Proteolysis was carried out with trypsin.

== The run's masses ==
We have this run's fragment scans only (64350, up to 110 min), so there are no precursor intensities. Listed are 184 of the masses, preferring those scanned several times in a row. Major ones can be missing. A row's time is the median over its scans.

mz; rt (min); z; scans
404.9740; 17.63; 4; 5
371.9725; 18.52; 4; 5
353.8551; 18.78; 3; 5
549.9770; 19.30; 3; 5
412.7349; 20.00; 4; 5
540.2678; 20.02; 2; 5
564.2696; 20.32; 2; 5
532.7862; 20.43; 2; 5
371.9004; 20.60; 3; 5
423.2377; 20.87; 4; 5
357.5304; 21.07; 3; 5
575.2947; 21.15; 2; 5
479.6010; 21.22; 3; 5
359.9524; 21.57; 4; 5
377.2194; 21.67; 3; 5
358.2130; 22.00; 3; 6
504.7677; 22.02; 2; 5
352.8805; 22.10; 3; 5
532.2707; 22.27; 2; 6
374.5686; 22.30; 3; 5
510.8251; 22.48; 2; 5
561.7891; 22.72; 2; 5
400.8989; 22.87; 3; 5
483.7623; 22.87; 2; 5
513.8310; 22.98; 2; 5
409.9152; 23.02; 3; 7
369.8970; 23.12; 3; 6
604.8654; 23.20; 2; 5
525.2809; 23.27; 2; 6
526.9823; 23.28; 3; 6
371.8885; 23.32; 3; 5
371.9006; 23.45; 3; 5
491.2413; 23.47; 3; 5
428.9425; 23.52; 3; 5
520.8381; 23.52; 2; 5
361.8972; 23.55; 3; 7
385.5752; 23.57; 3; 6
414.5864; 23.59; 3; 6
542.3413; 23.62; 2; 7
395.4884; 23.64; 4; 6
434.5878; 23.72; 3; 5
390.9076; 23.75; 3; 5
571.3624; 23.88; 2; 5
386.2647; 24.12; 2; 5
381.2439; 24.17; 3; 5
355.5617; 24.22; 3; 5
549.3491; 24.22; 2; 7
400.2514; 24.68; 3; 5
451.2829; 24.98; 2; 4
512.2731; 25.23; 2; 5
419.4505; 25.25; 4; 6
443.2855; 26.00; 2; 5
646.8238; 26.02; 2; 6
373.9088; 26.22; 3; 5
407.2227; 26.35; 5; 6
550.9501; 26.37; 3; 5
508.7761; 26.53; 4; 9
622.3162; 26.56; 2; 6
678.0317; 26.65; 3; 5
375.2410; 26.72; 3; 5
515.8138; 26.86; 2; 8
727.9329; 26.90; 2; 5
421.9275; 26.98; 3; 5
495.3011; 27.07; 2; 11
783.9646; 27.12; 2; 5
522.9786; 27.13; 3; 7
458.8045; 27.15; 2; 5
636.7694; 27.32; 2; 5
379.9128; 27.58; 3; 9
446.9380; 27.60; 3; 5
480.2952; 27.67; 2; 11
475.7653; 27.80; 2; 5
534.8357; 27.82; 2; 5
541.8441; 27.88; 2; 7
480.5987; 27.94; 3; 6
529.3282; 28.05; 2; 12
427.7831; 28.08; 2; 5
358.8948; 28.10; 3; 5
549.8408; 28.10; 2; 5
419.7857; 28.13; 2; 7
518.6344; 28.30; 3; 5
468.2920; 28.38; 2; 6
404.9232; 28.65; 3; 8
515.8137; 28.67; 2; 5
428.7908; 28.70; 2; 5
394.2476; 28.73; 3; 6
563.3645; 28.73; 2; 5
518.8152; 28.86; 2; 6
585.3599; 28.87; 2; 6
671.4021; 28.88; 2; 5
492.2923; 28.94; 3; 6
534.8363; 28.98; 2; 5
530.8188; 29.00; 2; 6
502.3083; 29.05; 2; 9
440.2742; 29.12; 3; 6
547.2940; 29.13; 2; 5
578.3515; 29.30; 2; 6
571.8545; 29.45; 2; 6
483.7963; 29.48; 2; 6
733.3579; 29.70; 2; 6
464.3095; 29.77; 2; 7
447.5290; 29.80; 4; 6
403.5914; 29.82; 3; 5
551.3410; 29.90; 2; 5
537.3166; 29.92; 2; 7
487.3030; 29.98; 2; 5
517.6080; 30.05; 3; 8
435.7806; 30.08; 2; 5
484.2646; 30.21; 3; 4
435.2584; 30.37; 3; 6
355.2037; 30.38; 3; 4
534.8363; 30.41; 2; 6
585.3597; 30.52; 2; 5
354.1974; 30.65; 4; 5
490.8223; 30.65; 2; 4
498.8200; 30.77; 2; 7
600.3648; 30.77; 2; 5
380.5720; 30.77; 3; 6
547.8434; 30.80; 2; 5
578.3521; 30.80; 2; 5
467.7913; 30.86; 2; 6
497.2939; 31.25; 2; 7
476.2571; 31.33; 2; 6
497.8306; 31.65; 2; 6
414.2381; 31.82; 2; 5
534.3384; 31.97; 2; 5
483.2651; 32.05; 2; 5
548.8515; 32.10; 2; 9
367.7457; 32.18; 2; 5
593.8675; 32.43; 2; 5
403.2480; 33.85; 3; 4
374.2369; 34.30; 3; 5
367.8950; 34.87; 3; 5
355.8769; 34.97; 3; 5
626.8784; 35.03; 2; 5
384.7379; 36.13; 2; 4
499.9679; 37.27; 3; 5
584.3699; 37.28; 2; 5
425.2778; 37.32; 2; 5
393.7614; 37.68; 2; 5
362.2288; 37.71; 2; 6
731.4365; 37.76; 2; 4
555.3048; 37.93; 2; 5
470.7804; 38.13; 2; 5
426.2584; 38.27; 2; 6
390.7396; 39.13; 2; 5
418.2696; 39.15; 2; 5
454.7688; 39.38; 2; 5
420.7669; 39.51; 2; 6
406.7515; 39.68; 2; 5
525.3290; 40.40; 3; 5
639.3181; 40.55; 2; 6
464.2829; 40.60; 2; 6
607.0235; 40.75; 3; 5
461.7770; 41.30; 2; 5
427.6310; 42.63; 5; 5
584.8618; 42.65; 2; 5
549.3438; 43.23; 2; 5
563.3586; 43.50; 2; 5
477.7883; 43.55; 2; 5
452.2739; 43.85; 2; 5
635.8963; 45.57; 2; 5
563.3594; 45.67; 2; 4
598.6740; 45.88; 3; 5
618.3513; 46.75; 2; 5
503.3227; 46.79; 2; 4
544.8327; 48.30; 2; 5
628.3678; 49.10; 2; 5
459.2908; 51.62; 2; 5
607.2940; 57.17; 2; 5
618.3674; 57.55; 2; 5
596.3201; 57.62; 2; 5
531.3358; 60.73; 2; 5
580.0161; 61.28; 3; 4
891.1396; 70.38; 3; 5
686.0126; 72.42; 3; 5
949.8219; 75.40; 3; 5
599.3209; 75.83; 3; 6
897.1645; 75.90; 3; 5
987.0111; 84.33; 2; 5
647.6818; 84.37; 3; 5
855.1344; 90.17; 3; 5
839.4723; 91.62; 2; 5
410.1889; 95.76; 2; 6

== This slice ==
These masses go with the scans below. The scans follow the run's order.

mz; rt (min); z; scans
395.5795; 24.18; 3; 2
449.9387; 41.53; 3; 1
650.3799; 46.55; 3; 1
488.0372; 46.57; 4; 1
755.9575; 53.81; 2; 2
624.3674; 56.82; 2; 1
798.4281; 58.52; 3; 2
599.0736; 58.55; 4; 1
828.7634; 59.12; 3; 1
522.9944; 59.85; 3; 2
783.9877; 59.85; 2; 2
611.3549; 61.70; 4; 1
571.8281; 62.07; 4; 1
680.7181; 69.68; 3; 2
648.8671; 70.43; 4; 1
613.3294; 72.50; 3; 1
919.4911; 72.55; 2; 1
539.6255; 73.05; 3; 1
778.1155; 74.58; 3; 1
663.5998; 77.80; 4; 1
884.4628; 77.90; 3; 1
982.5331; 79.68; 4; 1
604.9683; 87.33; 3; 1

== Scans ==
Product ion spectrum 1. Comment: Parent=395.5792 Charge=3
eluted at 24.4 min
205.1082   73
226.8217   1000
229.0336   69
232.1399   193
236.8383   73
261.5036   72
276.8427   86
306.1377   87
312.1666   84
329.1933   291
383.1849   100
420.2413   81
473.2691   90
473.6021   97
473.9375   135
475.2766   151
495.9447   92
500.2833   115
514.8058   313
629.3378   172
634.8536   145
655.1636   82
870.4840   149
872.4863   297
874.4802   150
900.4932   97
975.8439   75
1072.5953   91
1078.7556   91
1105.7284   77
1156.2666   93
Call: no reliable match

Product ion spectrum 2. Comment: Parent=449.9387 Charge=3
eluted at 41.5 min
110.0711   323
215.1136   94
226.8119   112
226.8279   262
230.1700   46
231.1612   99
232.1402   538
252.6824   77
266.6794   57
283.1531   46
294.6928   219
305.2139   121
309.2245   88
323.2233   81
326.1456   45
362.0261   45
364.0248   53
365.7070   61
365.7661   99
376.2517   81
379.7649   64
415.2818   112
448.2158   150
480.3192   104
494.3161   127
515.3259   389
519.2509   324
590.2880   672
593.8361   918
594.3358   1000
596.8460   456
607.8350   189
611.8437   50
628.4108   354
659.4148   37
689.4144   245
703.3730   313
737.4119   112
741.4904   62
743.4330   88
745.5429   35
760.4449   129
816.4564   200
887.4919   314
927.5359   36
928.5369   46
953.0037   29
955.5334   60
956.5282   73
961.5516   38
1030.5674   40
Call: (tmtpro)-RALIAASEGR, 0.99
What each peak is: y2-NH3 215.1136 | b1++ 231.1612 | y2 232.1402 | b2++ 266.6794 | intact tag 305.2139 | b3++ 323.2233 | b4++ 379.7649 | b5++ 415.2818 | y4 448.2158 | b7++ 494.3161 | b2-NH3 515.3259 | y5 519.2509 | y6 590.2880 | b3-NH3 628.4108 | y7 703.3730 | b4-NH3 741.4904 | y8 816.4564 | y9 887.4919

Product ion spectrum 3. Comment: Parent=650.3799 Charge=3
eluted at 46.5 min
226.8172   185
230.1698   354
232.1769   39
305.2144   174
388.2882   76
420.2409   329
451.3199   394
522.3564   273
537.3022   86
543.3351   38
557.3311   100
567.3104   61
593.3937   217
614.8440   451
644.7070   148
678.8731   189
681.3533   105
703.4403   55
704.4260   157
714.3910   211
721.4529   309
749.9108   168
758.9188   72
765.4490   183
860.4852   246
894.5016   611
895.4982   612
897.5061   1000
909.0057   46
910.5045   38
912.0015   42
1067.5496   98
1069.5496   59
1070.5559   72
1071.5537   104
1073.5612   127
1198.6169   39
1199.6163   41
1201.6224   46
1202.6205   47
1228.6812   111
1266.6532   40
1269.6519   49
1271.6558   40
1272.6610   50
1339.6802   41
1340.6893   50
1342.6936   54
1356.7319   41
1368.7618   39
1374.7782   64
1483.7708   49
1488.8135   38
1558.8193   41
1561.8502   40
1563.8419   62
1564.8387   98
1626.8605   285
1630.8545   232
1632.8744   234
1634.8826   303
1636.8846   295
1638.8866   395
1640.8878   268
Call: (tmtpro)-DFNK(tmtpro)DQAAK(tmtpro), 0.99
What each peak is: intact tag 305.2144 | b1 420.2409 | y1 451.3199 | y2 522.3564 | b4++ 557.3311 | b2 567.3104 | y3 593.3937 | b5++ 614.8440 | p-NH3+++ 644.7070 | b6++ 678.8731 | b3 681.3533 | y4-H2O 703.4403 | y4-NH3 704.4260 | b7++ 714.3910 | y4 721.4529 | b8++ 749.9108 | y8++ 765.4490 | b5 1228.6812 | b6 1356.7319

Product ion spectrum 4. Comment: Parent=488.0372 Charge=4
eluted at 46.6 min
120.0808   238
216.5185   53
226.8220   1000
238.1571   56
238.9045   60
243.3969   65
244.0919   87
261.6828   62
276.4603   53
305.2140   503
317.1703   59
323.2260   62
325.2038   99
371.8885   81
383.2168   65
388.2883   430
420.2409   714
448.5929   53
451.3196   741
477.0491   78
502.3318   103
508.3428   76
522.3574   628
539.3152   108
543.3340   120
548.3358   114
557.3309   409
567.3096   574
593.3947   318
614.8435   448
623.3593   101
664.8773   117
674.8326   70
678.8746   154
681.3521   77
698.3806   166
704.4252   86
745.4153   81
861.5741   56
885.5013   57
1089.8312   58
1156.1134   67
The same neutral mass as scan 3, at another charge and at about the same time. Shared peaks include that scan's b2, b3, b4++, b5++, b6++, y1, y2 and y3.
Call: (tmtpro)-DFNK(tmtpro)DQAAK(tmtpro), 0.99
What each peak is: immonium F 120.0808 | internal DQ 244.0919 | y2++ 261.6828 | intact tag 305.2140 | b1 420.2409 | y1 451.3196 | y2 522.3574 | a2 539.3152 | internal K(tmtpro)D 548.3358 | b4++ 557.3309 | b2 567.3096 | y3 593.3947 | b5++ 614.8435 | b6++ 678.8746 | b3 681.3521 | y4-NH3 704.4252

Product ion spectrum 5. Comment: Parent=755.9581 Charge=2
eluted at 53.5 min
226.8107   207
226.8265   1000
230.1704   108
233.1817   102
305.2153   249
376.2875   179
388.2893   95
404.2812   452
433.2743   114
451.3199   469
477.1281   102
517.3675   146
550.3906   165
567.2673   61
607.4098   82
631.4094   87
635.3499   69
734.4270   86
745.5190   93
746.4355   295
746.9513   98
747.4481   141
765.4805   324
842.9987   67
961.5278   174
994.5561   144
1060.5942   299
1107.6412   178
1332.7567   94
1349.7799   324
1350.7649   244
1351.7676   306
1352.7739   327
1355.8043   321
Call: (tmtpro)-VLNDSQVK(tmtpro), 0.99
What each peak is: intact tag 305.2153 | a1 376.2875 | b1 404.2812 | y1 451.3199 | b2 517.3675 | y2 550.3906 | b3 631.4094 | b4 746.4355 | p-H2O++ 746.9513 | p-NH3++ 747.4481 | y4 765.4805 | b6 961.5278 | y6 994.5561 | b7 1060.5942 | y7 1107.6412

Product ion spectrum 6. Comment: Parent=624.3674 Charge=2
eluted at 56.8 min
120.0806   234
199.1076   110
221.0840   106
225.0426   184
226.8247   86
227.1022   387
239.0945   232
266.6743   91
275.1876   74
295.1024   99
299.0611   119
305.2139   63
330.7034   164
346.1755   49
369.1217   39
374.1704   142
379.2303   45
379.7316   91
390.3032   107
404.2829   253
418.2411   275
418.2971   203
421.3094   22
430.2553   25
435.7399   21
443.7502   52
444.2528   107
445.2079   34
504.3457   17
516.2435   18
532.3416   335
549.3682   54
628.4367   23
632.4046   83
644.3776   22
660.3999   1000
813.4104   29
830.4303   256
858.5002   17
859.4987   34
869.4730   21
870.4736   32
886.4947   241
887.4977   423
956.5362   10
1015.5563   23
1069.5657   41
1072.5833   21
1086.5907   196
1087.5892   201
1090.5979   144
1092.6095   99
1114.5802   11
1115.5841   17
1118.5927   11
Call: (tmtpro)-IPLSDGSVR, 0.90
What each peak is: intact tag 305.2139 | a1 390.3032 | y4 418.2411 | b1 418.2971 | y5-NH3 516.2435 | b3 628.4367 | y8-NH3 813.4104 | y8 830.4303 | b7-H2O 956.5362

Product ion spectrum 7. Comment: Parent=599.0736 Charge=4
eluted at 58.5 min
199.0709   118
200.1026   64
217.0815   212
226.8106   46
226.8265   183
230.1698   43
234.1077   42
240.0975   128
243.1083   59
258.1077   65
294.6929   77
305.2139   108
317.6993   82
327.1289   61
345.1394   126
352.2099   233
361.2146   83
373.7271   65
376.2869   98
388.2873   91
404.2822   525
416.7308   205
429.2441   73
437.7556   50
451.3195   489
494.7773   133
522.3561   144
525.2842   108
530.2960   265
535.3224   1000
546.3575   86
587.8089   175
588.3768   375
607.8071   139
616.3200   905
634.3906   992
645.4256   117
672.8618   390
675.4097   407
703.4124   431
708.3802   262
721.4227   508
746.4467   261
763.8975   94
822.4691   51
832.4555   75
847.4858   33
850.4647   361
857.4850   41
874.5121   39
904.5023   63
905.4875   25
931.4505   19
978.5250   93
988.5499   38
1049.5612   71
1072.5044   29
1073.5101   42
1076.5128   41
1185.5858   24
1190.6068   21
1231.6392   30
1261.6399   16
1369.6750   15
Call: (tmtpro)-VMVSEQALGDANQASHK(tmtpro), 0.99
What each peak is: internal SE-H2O 199.0709 | internal QA 200.1026 | internal SE 217.0815 | internal EQ-H2O 240.0975 | internal NQ 243.1083 | internal EQ 258.1077 | y2++ 294.6929 | intact tag 305.2139 | internal SEQ-H2O 327.1289 | internal SEQ 345.1394 | y4++ 373.7271 | a1 376.2869 | b1 404.2822 | y5-NH3++ 429.2441 | y5++ 437.7556 | y1 451.3195 | y6++ 494.7773 | y7++ 530.2960 | b2 535.3224 | y8++ 587.8089 | y2 588.3768 | y9-NH3++ 607.8071 | y9++ 616.3200 | b3 634.3906 | y10++ 672.8618 | y3 675.4097 | b4-H2O 703.4124 | y11++ 708.3802 | b4 721.4227 | y4 746.4467 | y12-NH3++ 763.8975 | a5 822.4691 | b5-H2O 832.4555 | b5 850.4647 | y5-NH3 857.4850 | y5 874.5121 | b6 978.5250 | y6 988.5499 | b7 1049.5612 | y9 1231.6392

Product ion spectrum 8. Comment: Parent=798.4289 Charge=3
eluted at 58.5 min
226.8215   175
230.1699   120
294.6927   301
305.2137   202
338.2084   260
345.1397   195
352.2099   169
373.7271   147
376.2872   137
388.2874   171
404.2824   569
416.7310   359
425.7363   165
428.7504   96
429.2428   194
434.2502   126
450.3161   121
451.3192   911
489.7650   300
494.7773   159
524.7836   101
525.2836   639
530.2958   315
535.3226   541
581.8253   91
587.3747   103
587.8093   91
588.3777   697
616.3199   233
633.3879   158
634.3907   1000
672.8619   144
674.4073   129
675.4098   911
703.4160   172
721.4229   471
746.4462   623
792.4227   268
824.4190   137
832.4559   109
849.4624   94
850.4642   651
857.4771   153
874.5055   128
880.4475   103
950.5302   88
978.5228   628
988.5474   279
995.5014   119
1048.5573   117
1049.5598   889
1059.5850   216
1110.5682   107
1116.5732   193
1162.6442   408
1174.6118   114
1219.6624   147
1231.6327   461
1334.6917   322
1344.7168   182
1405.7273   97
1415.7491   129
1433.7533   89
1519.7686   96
Same neutral mass as scan 7, at another charge and at about the same time. Shared peaks include scan 7's y5, y6, y6++, y7++, y8++, y9, y9++ and y10++.
Call: (tmtpro)-VMVSEQALGDANQASHK(tmtpro), 0.99
What each peak is: y2++ 294.6927 | intact tag 305.2137 | y3++ 338.2084 | internal SEQ 345.1397 | y4++ 373.7271 | a1 376.2872 | b1 404.2824 | y5-H2O++ 428.7504 | y5-NH3++ 429.2428 | y1 451.3192 | y6++ 494.7773 | y7++ 530.2958 | b2 535.3226 | y8++ 587.8093 | y2 588.3777 | y9++ 616.3199 | b3 634.3907 | y10++ 672.8619 | y3 675.4098 | b4-H2O 703.4160 | b4 721.4229 | y4 746.4462 | p-H2O+++ 792.4227 | b5-H2O 832.4559 | b5 850.4642 | y5-NH3 857.4771 | y5 874.5055 | y14++ 880.4475 | a6 950.5302 | b6 978.5228 | y6 988.5474 | y16++ 995.5014 | b7 1049.5598 | y7 1059.5850 | b8 1162.6442 | y8 1174.6118 | b9 1219.6624 | y9 1231.6327 | b10 1334.6917 | y10 1344.7168 | b11 1405.7273 | y11 1415.7491 | b12 1519.7686

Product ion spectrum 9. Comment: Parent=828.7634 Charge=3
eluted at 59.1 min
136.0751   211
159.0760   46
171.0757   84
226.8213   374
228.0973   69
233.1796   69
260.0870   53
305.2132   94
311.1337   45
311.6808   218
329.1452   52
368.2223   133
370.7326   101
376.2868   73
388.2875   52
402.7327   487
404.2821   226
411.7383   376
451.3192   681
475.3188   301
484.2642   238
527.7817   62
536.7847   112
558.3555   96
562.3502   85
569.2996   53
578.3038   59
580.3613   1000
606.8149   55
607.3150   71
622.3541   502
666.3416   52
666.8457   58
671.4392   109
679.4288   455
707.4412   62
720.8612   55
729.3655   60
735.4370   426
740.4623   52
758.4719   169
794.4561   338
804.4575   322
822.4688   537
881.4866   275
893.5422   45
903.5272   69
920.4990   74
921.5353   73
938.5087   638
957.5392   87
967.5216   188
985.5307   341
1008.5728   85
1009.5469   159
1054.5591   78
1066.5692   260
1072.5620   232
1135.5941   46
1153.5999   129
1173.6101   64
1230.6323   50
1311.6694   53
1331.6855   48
Call: (tmtpro)-VAM(ox)LSYSTGTSGAGSDVEK(tmtpro), 0.99
What each peak is: immonium Y 136.0751 | internal TG 159.0760 | internal GSD 260.0870 | intact tag 305.2132 | a1 376.2868 | b1 404.2821 | y1 451.3192 | b2 475.3188 | b3-CH4SO 558.3555 | y2-H2O 562.3502 | y2 580.3613 | b3 622.3541 | b4-CH4SO 671.4392 | y3 679.4288 | a4 707.4412 | b4 735.4370 | b5-CH4SO 758.4719 | y4 794.4561 | b5-H2O 804.4575 | b5 822.4688 | y5 881.4866 | y6-H2O 920.4990 | b6-CH4SO 921.5353 | y6 938.5087 | a6 957.5392 | b6-H2O 967.5216 | b6 985.5307 | b7-CH4SO 1008.5728 | y7 1009.5469 | b7-H2O 1054.5591 | y8 1066.5692 | b7 1072.5620 | y9-H2O 1135.5941 | y9 1153.5999 | b8 1173.6101 | b9 1230.6323 | y11 1311.6694 | b10 1331.6855

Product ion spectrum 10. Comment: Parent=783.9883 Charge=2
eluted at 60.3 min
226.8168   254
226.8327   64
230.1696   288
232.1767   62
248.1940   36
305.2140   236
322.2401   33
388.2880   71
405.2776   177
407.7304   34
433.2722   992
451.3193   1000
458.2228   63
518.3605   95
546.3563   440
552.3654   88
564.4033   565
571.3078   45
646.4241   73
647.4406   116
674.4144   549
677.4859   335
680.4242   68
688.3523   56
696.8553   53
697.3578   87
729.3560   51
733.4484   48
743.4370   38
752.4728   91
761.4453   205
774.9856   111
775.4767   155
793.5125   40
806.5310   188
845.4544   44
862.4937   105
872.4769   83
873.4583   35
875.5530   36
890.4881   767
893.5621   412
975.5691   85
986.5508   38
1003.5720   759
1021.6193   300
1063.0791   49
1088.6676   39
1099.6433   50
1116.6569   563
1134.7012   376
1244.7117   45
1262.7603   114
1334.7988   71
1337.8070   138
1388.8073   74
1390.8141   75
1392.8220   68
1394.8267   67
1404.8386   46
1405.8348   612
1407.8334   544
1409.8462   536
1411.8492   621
Call: (tmtpro)-QIQSEIIK(tmtpro), 0.99
What each peak is: intact tag 305.2140 | a1 405.2776 | b1 433.2722 | y1 451.3193 | internal IQSE 458.2228 | a2 518.3605 | b2 546.3563 | y2 564.4033 | a3 646.4241 | b3 674.4144 | y3 677.4859 | a4 733.4484 | b4-H2O 743.4370 | b4 761.4453 | p-H2O++ 774.9856 | p-NH3++ 775.4767 | y4 806.5310 | a5 862.4937 | b5-H2O 872.4769 | b5-NH3 873.4583 | y5-H2O 875.5530 | b5 890.4881 | y5 893.5621 | b6-NH3 986.5508 | b6 1003.5720 | y6 1021.6193 | a7 1088.6676 | b7 1116.6569 | y7 1134.7012

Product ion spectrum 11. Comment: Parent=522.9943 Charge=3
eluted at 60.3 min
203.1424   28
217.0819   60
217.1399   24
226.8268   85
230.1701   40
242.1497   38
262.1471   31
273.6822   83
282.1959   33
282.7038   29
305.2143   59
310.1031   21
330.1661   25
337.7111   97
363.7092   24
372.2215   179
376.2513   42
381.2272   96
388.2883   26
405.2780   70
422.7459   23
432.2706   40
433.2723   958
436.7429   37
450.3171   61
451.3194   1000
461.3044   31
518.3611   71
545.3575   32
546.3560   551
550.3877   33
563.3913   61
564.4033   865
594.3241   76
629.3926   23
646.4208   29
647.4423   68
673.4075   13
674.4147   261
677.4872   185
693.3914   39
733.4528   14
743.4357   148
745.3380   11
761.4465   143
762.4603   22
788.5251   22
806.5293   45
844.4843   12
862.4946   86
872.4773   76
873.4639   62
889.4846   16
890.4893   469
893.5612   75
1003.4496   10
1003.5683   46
Same neutral mass as scan 10, in a different charge state and at about the same time. Recurring here: scan 10's b4, b5, b6, y1, y2, y3, y4 and y5.
Call: (tmtpro)-QIQSEIIK(tmtpro), 0.99
What each peak is: internal SE 217.0819 | internal IQ 242.1497 | y2++ 282.7038 | intact tag 305.2143 | internal SEI 330.1661 | a1 405.2780 | b1 433.2723 | y1 451.3194 | a2 518.3611 | b2 546.3560 | y2 564.4033 | a3 646.4208 | b3 674.4147 | y3 677.4872 | a4 733.4528 | b4-H2O 743.4357 | b4 761.4465 | y4-H2O 788.5251 | y4 806.5293 | a5 862.4946 | b5-H2O 872.4773 | b5-NH3 873.4639 | b5 890.4893 | y5 893.5612 | b6 1003.5683

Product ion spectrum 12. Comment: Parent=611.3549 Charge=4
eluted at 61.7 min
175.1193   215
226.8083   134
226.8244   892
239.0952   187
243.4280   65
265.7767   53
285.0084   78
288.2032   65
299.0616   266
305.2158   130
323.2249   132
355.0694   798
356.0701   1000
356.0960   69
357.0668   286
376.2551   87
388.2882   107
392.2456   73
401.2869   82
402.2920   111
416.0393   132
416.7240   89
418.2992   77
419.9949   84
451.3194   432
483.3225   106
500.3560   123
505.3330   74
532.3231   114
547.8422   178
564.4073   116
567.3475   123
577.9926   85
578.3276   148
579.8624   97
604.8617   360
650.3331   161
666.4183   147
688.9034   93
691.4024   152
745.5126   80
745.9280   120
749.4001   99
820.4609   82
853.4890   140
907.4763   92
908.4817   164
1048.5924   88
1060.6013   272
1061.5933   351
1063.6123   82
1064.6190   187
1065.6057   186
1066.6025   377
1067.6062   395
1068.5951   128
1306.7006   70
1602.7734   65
Call: (tmtpro)-IDK(tmtpro)ENPANVDTHLVLR, 0.99
What each peak is: y1 175.1193 | y2 288.2032 | intact tag 305.2158 | b1 418.2992 | b3++ 483.3225 | y4 500.3560 | a2 505.3330 | b4++ 547.8422 | b5++ 604.8617 | b7++ 688.9034 | b8++ 745.9280 | y7 853.4890 | y9-H2O 1048.5924 | y9 1066.6025 | y9 isotope 1067.6062

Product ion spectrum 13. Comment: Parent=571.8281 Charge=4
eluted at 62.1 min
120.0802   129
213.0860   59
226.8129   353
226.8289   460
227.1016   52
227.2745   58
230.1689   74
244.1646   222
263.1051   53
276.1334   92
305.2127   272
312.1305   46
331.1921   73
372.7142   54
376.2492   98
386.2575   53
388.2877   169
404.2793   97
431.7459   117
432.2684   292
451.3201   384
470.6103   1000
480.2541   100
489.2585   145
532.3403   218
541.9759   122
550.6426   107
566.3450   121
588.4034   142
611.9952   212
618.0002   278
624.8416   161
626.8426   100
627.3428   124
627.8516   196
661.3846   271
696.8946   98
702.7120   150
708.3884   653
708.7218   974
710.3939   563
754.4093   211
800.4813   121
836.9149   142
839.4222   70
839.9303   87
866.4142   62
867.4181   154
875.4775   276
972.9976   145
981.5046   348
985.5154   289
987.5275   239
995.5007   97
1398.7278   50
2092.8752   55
Call: (tmtpro)-AGVEVDDRGFIRVDK(tmtpro), 0.99
What each peak is: immonium F 120.0802 | intact tag 305.2127 | b1 376.2492 | y8+++ 432.2684 | y1 451.3201 | y9+++ 470.6103 | b3 532.3403 | y11+++ 541.9759 | y2 566.3450 | b14+++ 611.9952 | b4 661.3846 | y9-NH3++ 696.8946 | y10-NH3++ 754.4093 | b6 875.4775

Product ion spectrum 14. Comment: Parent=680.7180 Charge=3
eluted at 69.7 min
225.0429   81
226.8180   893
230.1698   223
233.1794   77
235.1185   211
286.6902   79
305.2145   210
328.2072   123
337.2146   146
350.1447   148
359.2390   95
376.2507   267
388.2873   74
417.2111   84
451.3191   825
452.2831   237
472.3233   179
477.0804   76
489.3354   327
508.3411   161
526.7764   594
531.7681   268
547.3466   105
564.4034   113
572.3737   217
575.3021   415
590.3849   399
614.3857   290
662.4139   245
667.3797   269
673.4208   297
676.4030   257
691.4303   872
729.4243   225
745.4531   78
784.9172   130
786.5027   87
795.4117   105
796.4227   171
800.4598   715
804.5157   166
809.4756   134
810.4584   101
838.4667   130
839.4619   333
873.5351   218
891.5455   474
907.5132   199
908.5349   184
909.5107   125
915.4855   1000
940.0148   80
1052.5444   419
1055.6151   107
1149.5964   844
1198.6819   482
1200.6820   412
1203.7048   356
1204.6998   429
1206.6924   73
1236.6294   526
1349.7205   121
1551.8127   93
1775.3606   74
Call: (tmtpro)-ALTTISPHDAQELIAR, 0.99
What each peak is: internal PH 235.1185 | intact tag 305.2145 | internal PHD 350.1447 | y3 359.2390 | b1 376.2507 | y4 472.3233 | b2 489.3354 | y9++ 526.7764 | b3-H2O 572.3737 | y10++ 575.3021 | b3 590.3849 | b4-H2O 673.4208 | b4 691.4303 | y6 729.4243 | b12++ 784.9172 | b5-H2O 786.5027 | y7 800.4598 | b5 804.5157 | b6-H2O 873.5351 | b6 891.5455 | y8 915.4855 | y9 1052.5444 | y10 1149.5964 | y11 1236.6294 | y12 1349.7205 | y14 1551.8127

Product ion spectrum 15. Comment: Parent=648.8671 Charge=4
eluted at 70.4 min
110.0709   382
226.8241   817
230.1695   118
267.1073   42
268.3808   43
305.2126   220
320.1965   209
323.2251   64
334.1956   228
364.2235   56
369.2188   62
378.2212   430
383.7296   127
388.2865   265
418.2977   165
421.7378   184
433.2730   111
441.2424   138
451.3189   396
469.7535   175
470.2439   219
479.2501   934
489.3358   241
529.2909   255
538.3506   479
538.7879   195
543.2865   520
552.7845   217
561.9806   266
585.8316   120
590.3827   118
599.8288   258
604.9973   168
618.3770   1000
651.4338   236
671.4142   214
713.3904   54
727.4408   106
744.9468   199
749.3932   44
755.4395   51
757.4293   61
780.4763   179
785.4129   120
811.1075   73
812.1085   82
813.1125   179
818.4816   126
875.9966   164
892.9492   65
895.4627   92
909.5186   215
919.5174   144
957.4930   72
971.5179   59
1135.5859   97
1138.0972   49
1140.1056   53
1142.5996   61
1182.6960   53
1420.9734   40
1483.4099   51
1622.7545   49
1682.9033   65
Call: (tmtpro)-LAEHSDFFK(tmtpro)EELSK(tmtpro), 0.99
What each peak is: immonium H 110.0709 | internal EH 267.1073 | intact tag 305.2126 | b4-H2O++ 369.2188 | b4++ 378.2212 | b1 418.2977 | b5++ 421.7378 | y1 451.3189 | b6-H2O++ 470.2439 | b6++ 479.2501 | b2 489.3358 | y2 538.3506 | b7++ 552.7845 | b9+++ 561.9806 | a3 590.3827 | b10+++ 604.9973 | b3 618.3770 | y3 651.4338 | y6++ 671.4142 | a4 727.4408 | y7++ 744.9468 | b4 755.4395 | y4 780.4763 | y8++ 818.4816 | y9++ 875.9966 | y5 909.5186 | y10++ 919.5174 | b6 957.4930 | b11++ 971.5179

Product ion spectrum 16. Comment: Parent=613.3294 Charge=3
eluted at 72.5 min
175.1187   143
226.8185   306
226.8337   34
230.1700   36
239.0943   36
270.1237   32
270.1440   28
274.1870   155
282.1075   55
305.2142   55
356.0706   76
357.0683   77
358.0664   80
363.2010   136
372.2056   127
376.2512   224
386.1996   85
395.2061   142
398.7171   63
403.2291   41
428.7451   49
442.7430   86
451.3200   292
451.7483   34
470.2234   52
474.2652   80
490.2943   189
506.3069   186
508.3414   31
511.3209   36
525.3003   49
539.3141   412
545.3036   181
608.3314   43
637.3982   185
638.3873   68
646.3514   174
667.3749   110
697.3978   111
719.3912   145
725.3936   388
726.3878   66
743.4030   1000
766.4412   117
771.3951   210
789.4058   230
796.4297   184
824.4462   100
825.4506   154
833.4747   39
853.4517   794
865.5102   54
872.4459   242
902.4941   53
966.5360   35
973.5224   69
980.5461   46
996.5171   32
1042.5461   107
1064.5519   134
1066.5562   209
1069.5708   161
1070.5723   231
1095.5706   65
Call: (tmtpro)-AYWAGIEPTAAEVR, 0.99
What each peak is: y1 175.1187 | internal PTA 270.1440 | y2 274.1870 | intact tag 305.2142 | y7-H2O++ 363.2010 | y7++ 372.2056 | b1 376.2512 | y3-NH3 386.1996 | y3 403.2291 | internal PTAAE 470.2234 | y4 474.2652 | a2 511.3209 | b2 539.3141 | y5 545.3036 | y6 646.3514 | a3 697.3978 | b3 725.3936 | y7 743.4030 | b4 796.4297 | b5 853.4517 | y8 872.4459 | b6 966.5360 | y10 1042.5461 | b7 1095.5706
Likely co-fragmented peptide: (tmtpro)-ANPDSLAVEWK(tmtpro) (3+), giving y1 451.3200 | b2 490.2943 | y2 637.3982 | y3 766.4412 | b5 789.4058 | y4 865.5102 | b6 902.4941 | b7 973.5224

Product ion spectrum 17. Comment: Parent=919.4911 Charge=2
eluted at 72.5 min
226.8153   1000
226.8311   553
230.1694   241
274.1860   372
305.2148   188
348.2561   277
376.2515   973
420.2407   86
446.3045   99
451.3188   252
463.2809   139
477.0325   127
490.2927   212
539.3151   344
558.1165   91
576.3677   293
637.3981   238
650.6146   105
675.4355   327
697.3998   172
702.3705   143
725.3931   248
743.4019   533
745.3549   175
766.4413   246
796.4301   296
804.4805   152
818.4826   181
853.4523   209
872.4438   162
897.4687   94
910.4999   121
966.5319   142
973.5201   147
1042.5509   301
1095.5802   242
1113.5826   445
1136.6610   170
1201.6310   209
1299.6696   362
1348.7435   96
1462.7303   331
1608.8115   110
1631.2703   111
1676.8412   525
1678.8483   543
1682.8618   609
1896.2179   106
The same neutral mass as scan 16, in a different charge state and at about the same time. Shared peaks include scan 16's b4, b5, b6, b7, y2, y7, y8 and y10.
Call: (tmtpro)-AYWAGIEPTAAEVR, 0.99
What each peak is: y2 274.1860 | intact tag 305.2148 | a1 348.2561 | b1 376.2515 | b2 539.3151 | a3 697.3998 | b3 725.3931 | y7 743.4019 | b4 796.4301 | b5 853.4523 | y8 872.4438 | b6 966.5319 | y10 1042.5509 | b7 1095.5802 | y11 1113.5826 | y12 1299.6696 | y13 1462.7303

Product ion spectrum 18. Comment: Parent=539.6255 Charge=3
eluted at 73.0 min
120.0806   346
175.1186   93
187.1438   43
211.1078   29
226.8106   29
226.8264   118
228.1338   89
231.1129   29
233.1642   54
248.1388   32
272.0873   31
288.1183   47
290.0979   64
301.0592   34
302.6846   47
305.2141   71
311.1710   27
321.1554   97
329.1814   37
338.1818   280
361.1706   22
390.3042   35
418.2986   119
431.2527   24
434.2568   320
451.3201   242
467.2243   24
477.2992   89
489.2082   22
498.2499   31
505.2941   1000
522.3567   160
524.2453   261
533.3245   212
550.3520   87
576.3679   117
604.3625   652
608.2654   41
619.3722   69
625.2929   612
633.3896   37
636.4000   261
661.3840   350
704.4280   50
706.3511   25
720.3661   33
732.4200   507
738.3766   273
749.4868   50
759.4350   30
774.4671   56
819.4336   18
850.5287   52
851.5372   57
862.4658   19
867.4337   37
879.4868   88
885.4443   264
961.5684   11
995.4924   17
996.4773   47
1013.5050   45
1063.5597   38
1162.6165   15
Call: (tmtpro)-EAVQFLTGEYR, 0.99
What each peak is: immonium F 120.0806 | y1 175.1186 | internal VQ 228.1338 | internal TGE 288.1183 | intact tag 305.2141 | y2-NH3 321.1554 | y2 338.1818 | b1 434.2568 | y3 467.2243 | a2 477.2992 | y8-H2O++ 498.2499 | b2 505.2941 | y4 524.2453 | a3 576.3679 | b3 604.3625 | y5-NH3 608.2654 | y5 625.2929 | a4 704.4280 | y6-H2O 720.3661 | b4 732.4200 | y6 738.3766 | b5-NH3 862.4658 | y7-H2O 867.4337 | b5 879.4868 | y7 885.4443 | y8-H2O 995.4924 | y8-NH3 996.4773 | y8 1013.5050

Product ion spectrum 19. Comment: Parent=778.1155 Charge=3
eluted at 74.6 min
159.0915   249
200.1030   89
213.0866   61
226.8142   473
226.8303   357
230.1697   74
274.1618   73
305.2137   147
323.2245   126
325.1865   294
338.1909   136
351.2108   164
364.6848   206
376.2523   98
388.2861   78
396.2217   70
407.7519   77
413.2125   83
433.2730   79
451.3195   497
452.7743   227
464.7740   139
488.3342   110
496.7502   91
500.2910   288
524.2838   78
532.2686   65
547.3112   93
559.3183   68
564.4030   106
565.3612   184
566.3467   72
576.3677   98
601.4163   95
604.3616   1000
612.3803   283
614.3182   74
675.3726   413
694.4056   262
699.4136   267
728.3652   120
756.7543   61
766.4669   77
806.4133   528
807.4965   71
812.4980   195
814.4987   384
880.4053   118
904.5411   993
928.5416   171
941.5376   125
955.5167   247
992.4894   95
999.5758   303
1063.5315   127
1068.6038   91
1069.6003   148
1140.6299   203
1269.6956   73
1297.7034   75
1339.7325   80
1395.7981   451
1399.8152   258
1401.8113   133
Call: (tmtpro)-EGLPINAQTSIPLENK(tmtpro), 0.99
What each peak is: intact tag 305.2137 | internal PIN 325.1865 | internal PINA 396.2217 | y1 451.3195 | y5++ 452.7743 | internal PINAQ 524.2838 | y2 565.3612 | a3 576.3677 | b3 604.3616 | y3 694.4056 | y4 807.4965 | b5 814.4987 | y5 904.5411 | b6 928.5416 | y15-NH3++ 941.5376 | b7 999.5758 | b10-H2O 1297.7034
Likely co-fragmented peptide: (tmtpro)-QNQMWAQAQELSPQVIR (3+), giving b2 547.3112 | y5 612.3803 | b3 675.3726 | y6 699.4136 | b4 806.4133 | y7 812.4980 | b5 992.4894 | b6 1063.5315 | y9 1069.6003 | y10 1140.6299 | y12 1339.7325

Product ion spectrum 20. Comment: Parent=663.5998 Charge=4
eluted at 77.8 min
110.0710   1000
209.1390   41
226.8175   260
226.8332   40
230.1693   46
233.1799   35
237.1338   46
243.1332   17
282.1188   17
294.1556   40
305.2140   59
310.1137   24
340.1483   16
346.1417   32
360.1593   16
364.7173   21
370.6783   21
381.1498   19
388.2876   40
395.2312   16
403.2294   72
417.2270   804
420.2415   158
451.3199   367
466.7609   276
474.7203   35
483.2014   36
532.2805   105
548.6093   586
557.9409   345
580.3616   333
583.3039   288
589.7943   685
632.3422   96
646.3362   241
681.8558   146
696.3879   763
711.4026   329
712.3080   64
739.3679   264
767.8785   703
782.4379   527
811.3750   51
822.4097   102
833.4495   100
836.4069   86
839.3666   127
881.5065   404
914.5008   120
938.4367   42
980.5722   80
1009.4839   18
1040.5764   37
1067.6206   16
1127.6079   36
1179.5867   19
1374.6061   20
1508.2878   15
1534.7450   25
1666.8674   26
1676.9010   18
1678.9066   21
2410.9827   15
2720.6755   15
Call: (tmtpro)-DYIHVMDLADGHVVAMEK(tmtpro), 0.99
What each peak is: immonium H 110.0710 | internal HV-CO 209.1390 | internal HV 237.1338 | internal GHV 294.1556 | intact tag 305.2140 | internal DGH 310.1137 | internal VMD 346.1417 | internal MDL 360.1593 | internal ADGH 381.1498 | b4++ 417.2270 | b1 420.2415 | y1 451.3199 | b5++ 466.7609 | internal HVMD 483.2014 | b6++ 532.2805 | b12+++ 557.9409 | y2 580.3616 | b2 583.3039 | b7++ 589.7943 | b8++ 646.3362 | b9++ 681.8558 | b3 696.3879 | y3 711.4026 | b10++ 739.3679 | b11++ 767.8785 | y4 782.4379 | b4 833.4495 | b12++ 836.4069 | y5 881.5065 | b5-H2O 914.5008 | y6 980.5722 | b11 1534.7450

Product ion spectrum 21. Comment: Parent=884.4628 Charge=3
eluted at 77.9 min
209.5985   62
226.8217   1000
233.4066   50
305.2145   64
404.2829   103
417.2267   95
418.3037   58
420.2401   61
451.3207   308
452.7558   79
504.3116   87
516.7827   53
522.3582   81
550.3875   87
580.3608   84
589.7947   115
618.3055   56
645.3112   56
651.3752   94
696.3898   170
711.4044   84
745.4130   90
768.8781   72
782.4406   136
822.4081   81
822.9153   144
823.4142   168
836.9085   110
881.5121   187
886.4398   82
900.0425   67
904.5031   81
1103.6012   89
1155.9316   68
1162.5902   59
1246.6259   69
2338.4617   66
Same neutral mass as scan 20, at another charge and at about the same time. Shared peaks include that scan's b3, b4++, b7++, y1, y2, y3, y4 and y5.
Call: (tmtpro)-DYIHVMDLADGHVVAMEK(tmtpro), 0.99
What each peak is: intact tag 305.2145 | b4++ 417.2267 | b1 420.2401 | y1 451.3207 | y2 580.3608 | b7++ 589.7947 | b3 696.3898 | y3 711.4044 | y4 782.4406 | y5 881.5121

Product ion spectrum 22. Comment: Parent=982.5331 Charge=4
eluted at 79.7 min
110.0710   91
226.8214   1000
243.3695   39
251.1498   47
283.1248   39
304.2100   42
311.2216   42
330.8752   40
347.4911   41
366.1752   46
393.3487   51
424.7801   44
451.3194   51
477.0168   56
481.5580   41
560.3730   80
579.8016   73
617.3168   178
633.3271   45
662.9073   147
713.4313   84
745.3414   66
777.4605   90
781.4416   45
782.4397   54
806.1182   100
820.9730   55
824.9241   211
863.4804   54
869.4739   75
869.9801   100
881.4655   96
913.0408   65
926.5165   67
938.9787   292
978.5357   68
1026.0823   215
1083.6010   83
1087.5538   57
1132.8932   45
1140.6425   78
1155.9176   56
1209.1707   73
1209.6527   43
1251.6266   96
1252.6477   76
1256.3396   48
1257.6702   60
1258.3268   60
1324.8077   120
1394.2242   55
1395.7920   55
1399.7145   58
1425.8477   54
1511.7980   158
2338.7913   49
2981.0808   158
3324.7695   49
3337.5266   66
Call: (tmtpro)-AALSTDETTGFIHLDPEALSGATPETNK(tmtpro)K(tmtpro), 0.99
What each peak is: immonium H 110.0710 | internal HLD 366.1752 | y1 451.3194 | b3 560.3730 | y6++ 662.9073 | y7++ 713.4313 | y9++ 777.4605 | y17+++ 806.1182 | y10++ 820.9730 | b13++ 824.9241 | b6 863.4804 | b14++ 881.4655 | y12++ 913.0408 | b15++ 938.9787 | y14++ 1026.0823 | y15++ 1083.6010 | b18++ 1087.5538 | b10 1251.6266 | y6 1324.8077 | y7 1425.8477 | b12 1511.7980

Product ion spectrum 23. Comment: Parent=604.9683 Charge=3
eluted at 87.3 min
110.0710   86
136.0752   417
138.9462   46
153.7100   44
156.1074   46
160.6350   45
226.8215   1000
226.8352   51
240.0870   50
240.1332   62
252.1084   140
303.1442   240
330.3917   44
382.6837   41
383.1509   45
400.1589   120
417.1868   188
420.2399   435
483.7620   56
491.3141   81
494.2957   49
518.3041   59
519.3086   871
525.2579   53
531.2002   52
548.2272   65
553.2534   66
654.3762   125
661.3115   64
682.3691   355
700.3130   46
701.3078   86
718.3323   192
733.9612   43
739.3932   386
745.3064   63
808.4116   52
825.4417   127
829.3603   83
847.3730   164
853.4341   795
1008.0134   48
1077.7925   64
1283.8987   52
Call: (tmtpro)-DVYGNIEGLMNHF, 0.99
What each peak is: immonium H 110.0710 | immonium Y 136.0752 | internal NH 252.1084 | y2 303.1442 | internal MNH 383.1509 | y3-NH3 400.1589 | y3 417.1868 | b1 420.2399 | a2 491.3141 | b2 519.3086 | y4-NH3 531.2002 | y4 548.2272 | a3 654.3762 | y5 661.3115 | b3 682.3691 | y6-NH3 701.3078 | y6 718.3323 | b4 739.3932 | a5 825.4417 | y7-H2O 829.3603 | y7 847.3730 | b5 853.4341

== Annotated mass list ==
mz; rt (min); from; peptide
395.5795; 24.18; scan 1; not assigned
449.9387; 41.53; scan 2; (tmtpro)-RALIAASEGR
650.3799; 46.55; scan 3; (tmtpro)-DFNK(tmtpro)DQAAK(tmtpro)
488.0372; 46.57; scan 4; (tmtpro)-DFNK(tmtpro)DQAAK(tmtpro)
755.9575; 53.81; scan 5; (tmtpro)-VLNDSQVK(tmtpro)
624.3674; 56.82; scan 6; (tmtpro)-IPLSDGSVR
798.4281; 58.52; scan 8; (tmtpro)-VMVSEQALGDANQASHK(tmtpro)
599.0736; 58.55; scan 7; (tmtpro)-VMVSEQALGDANQASHK(tmtpro)
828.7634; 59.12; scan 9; (tmtpro)-VAM(ox)LSYSTGTSGAGSDVEK(tmtpro)
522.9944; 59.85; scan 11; (tmtpro)-QIQSEIIK(tmtpro)
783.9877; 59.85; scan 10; (tmtpro)-QIQSEIIK(tmtpro)
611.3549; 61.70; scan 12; (tmtpro)-IDK(tmtpro)ENPANVDTHLVLR
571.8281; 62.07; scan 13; (tmtpro)-AGVEVDDRGFIRVDK(tmtpro)
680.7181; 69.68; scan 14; (tmtpro)-ALTTISPHDAQELIAR
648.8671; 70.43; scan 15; (tmtpro)-LAEHSDFFK(tmtpro)EELSK(tmtpro)
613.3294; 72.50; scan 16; (tmtpro)-AYWAGIEPTAAEVR
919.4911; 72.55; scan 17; (tmtpro)-AYWAGIEPTAAEVR
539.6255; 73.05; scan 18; (tmtpro)-EAVQFLTGEYR
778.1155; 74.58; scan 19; (tmtpro)-EGLPINAQTSIPLENK(tmtpro)
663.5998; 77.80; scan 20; (tmtpro)-DYIHVMDLADGHVVAMEK(tmtpro)
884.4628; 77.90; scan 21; (tmtpro)-DYIHVMDLADGHVVAMEK(tmtpro)
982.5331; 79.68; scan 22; (tmtpro)-AALSTDETTGFIHLDPEALSGATPETNK(tmtpro)K(tmtpro)
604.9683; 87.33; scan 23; (tmtpro)-DVYGNIEGLMNHF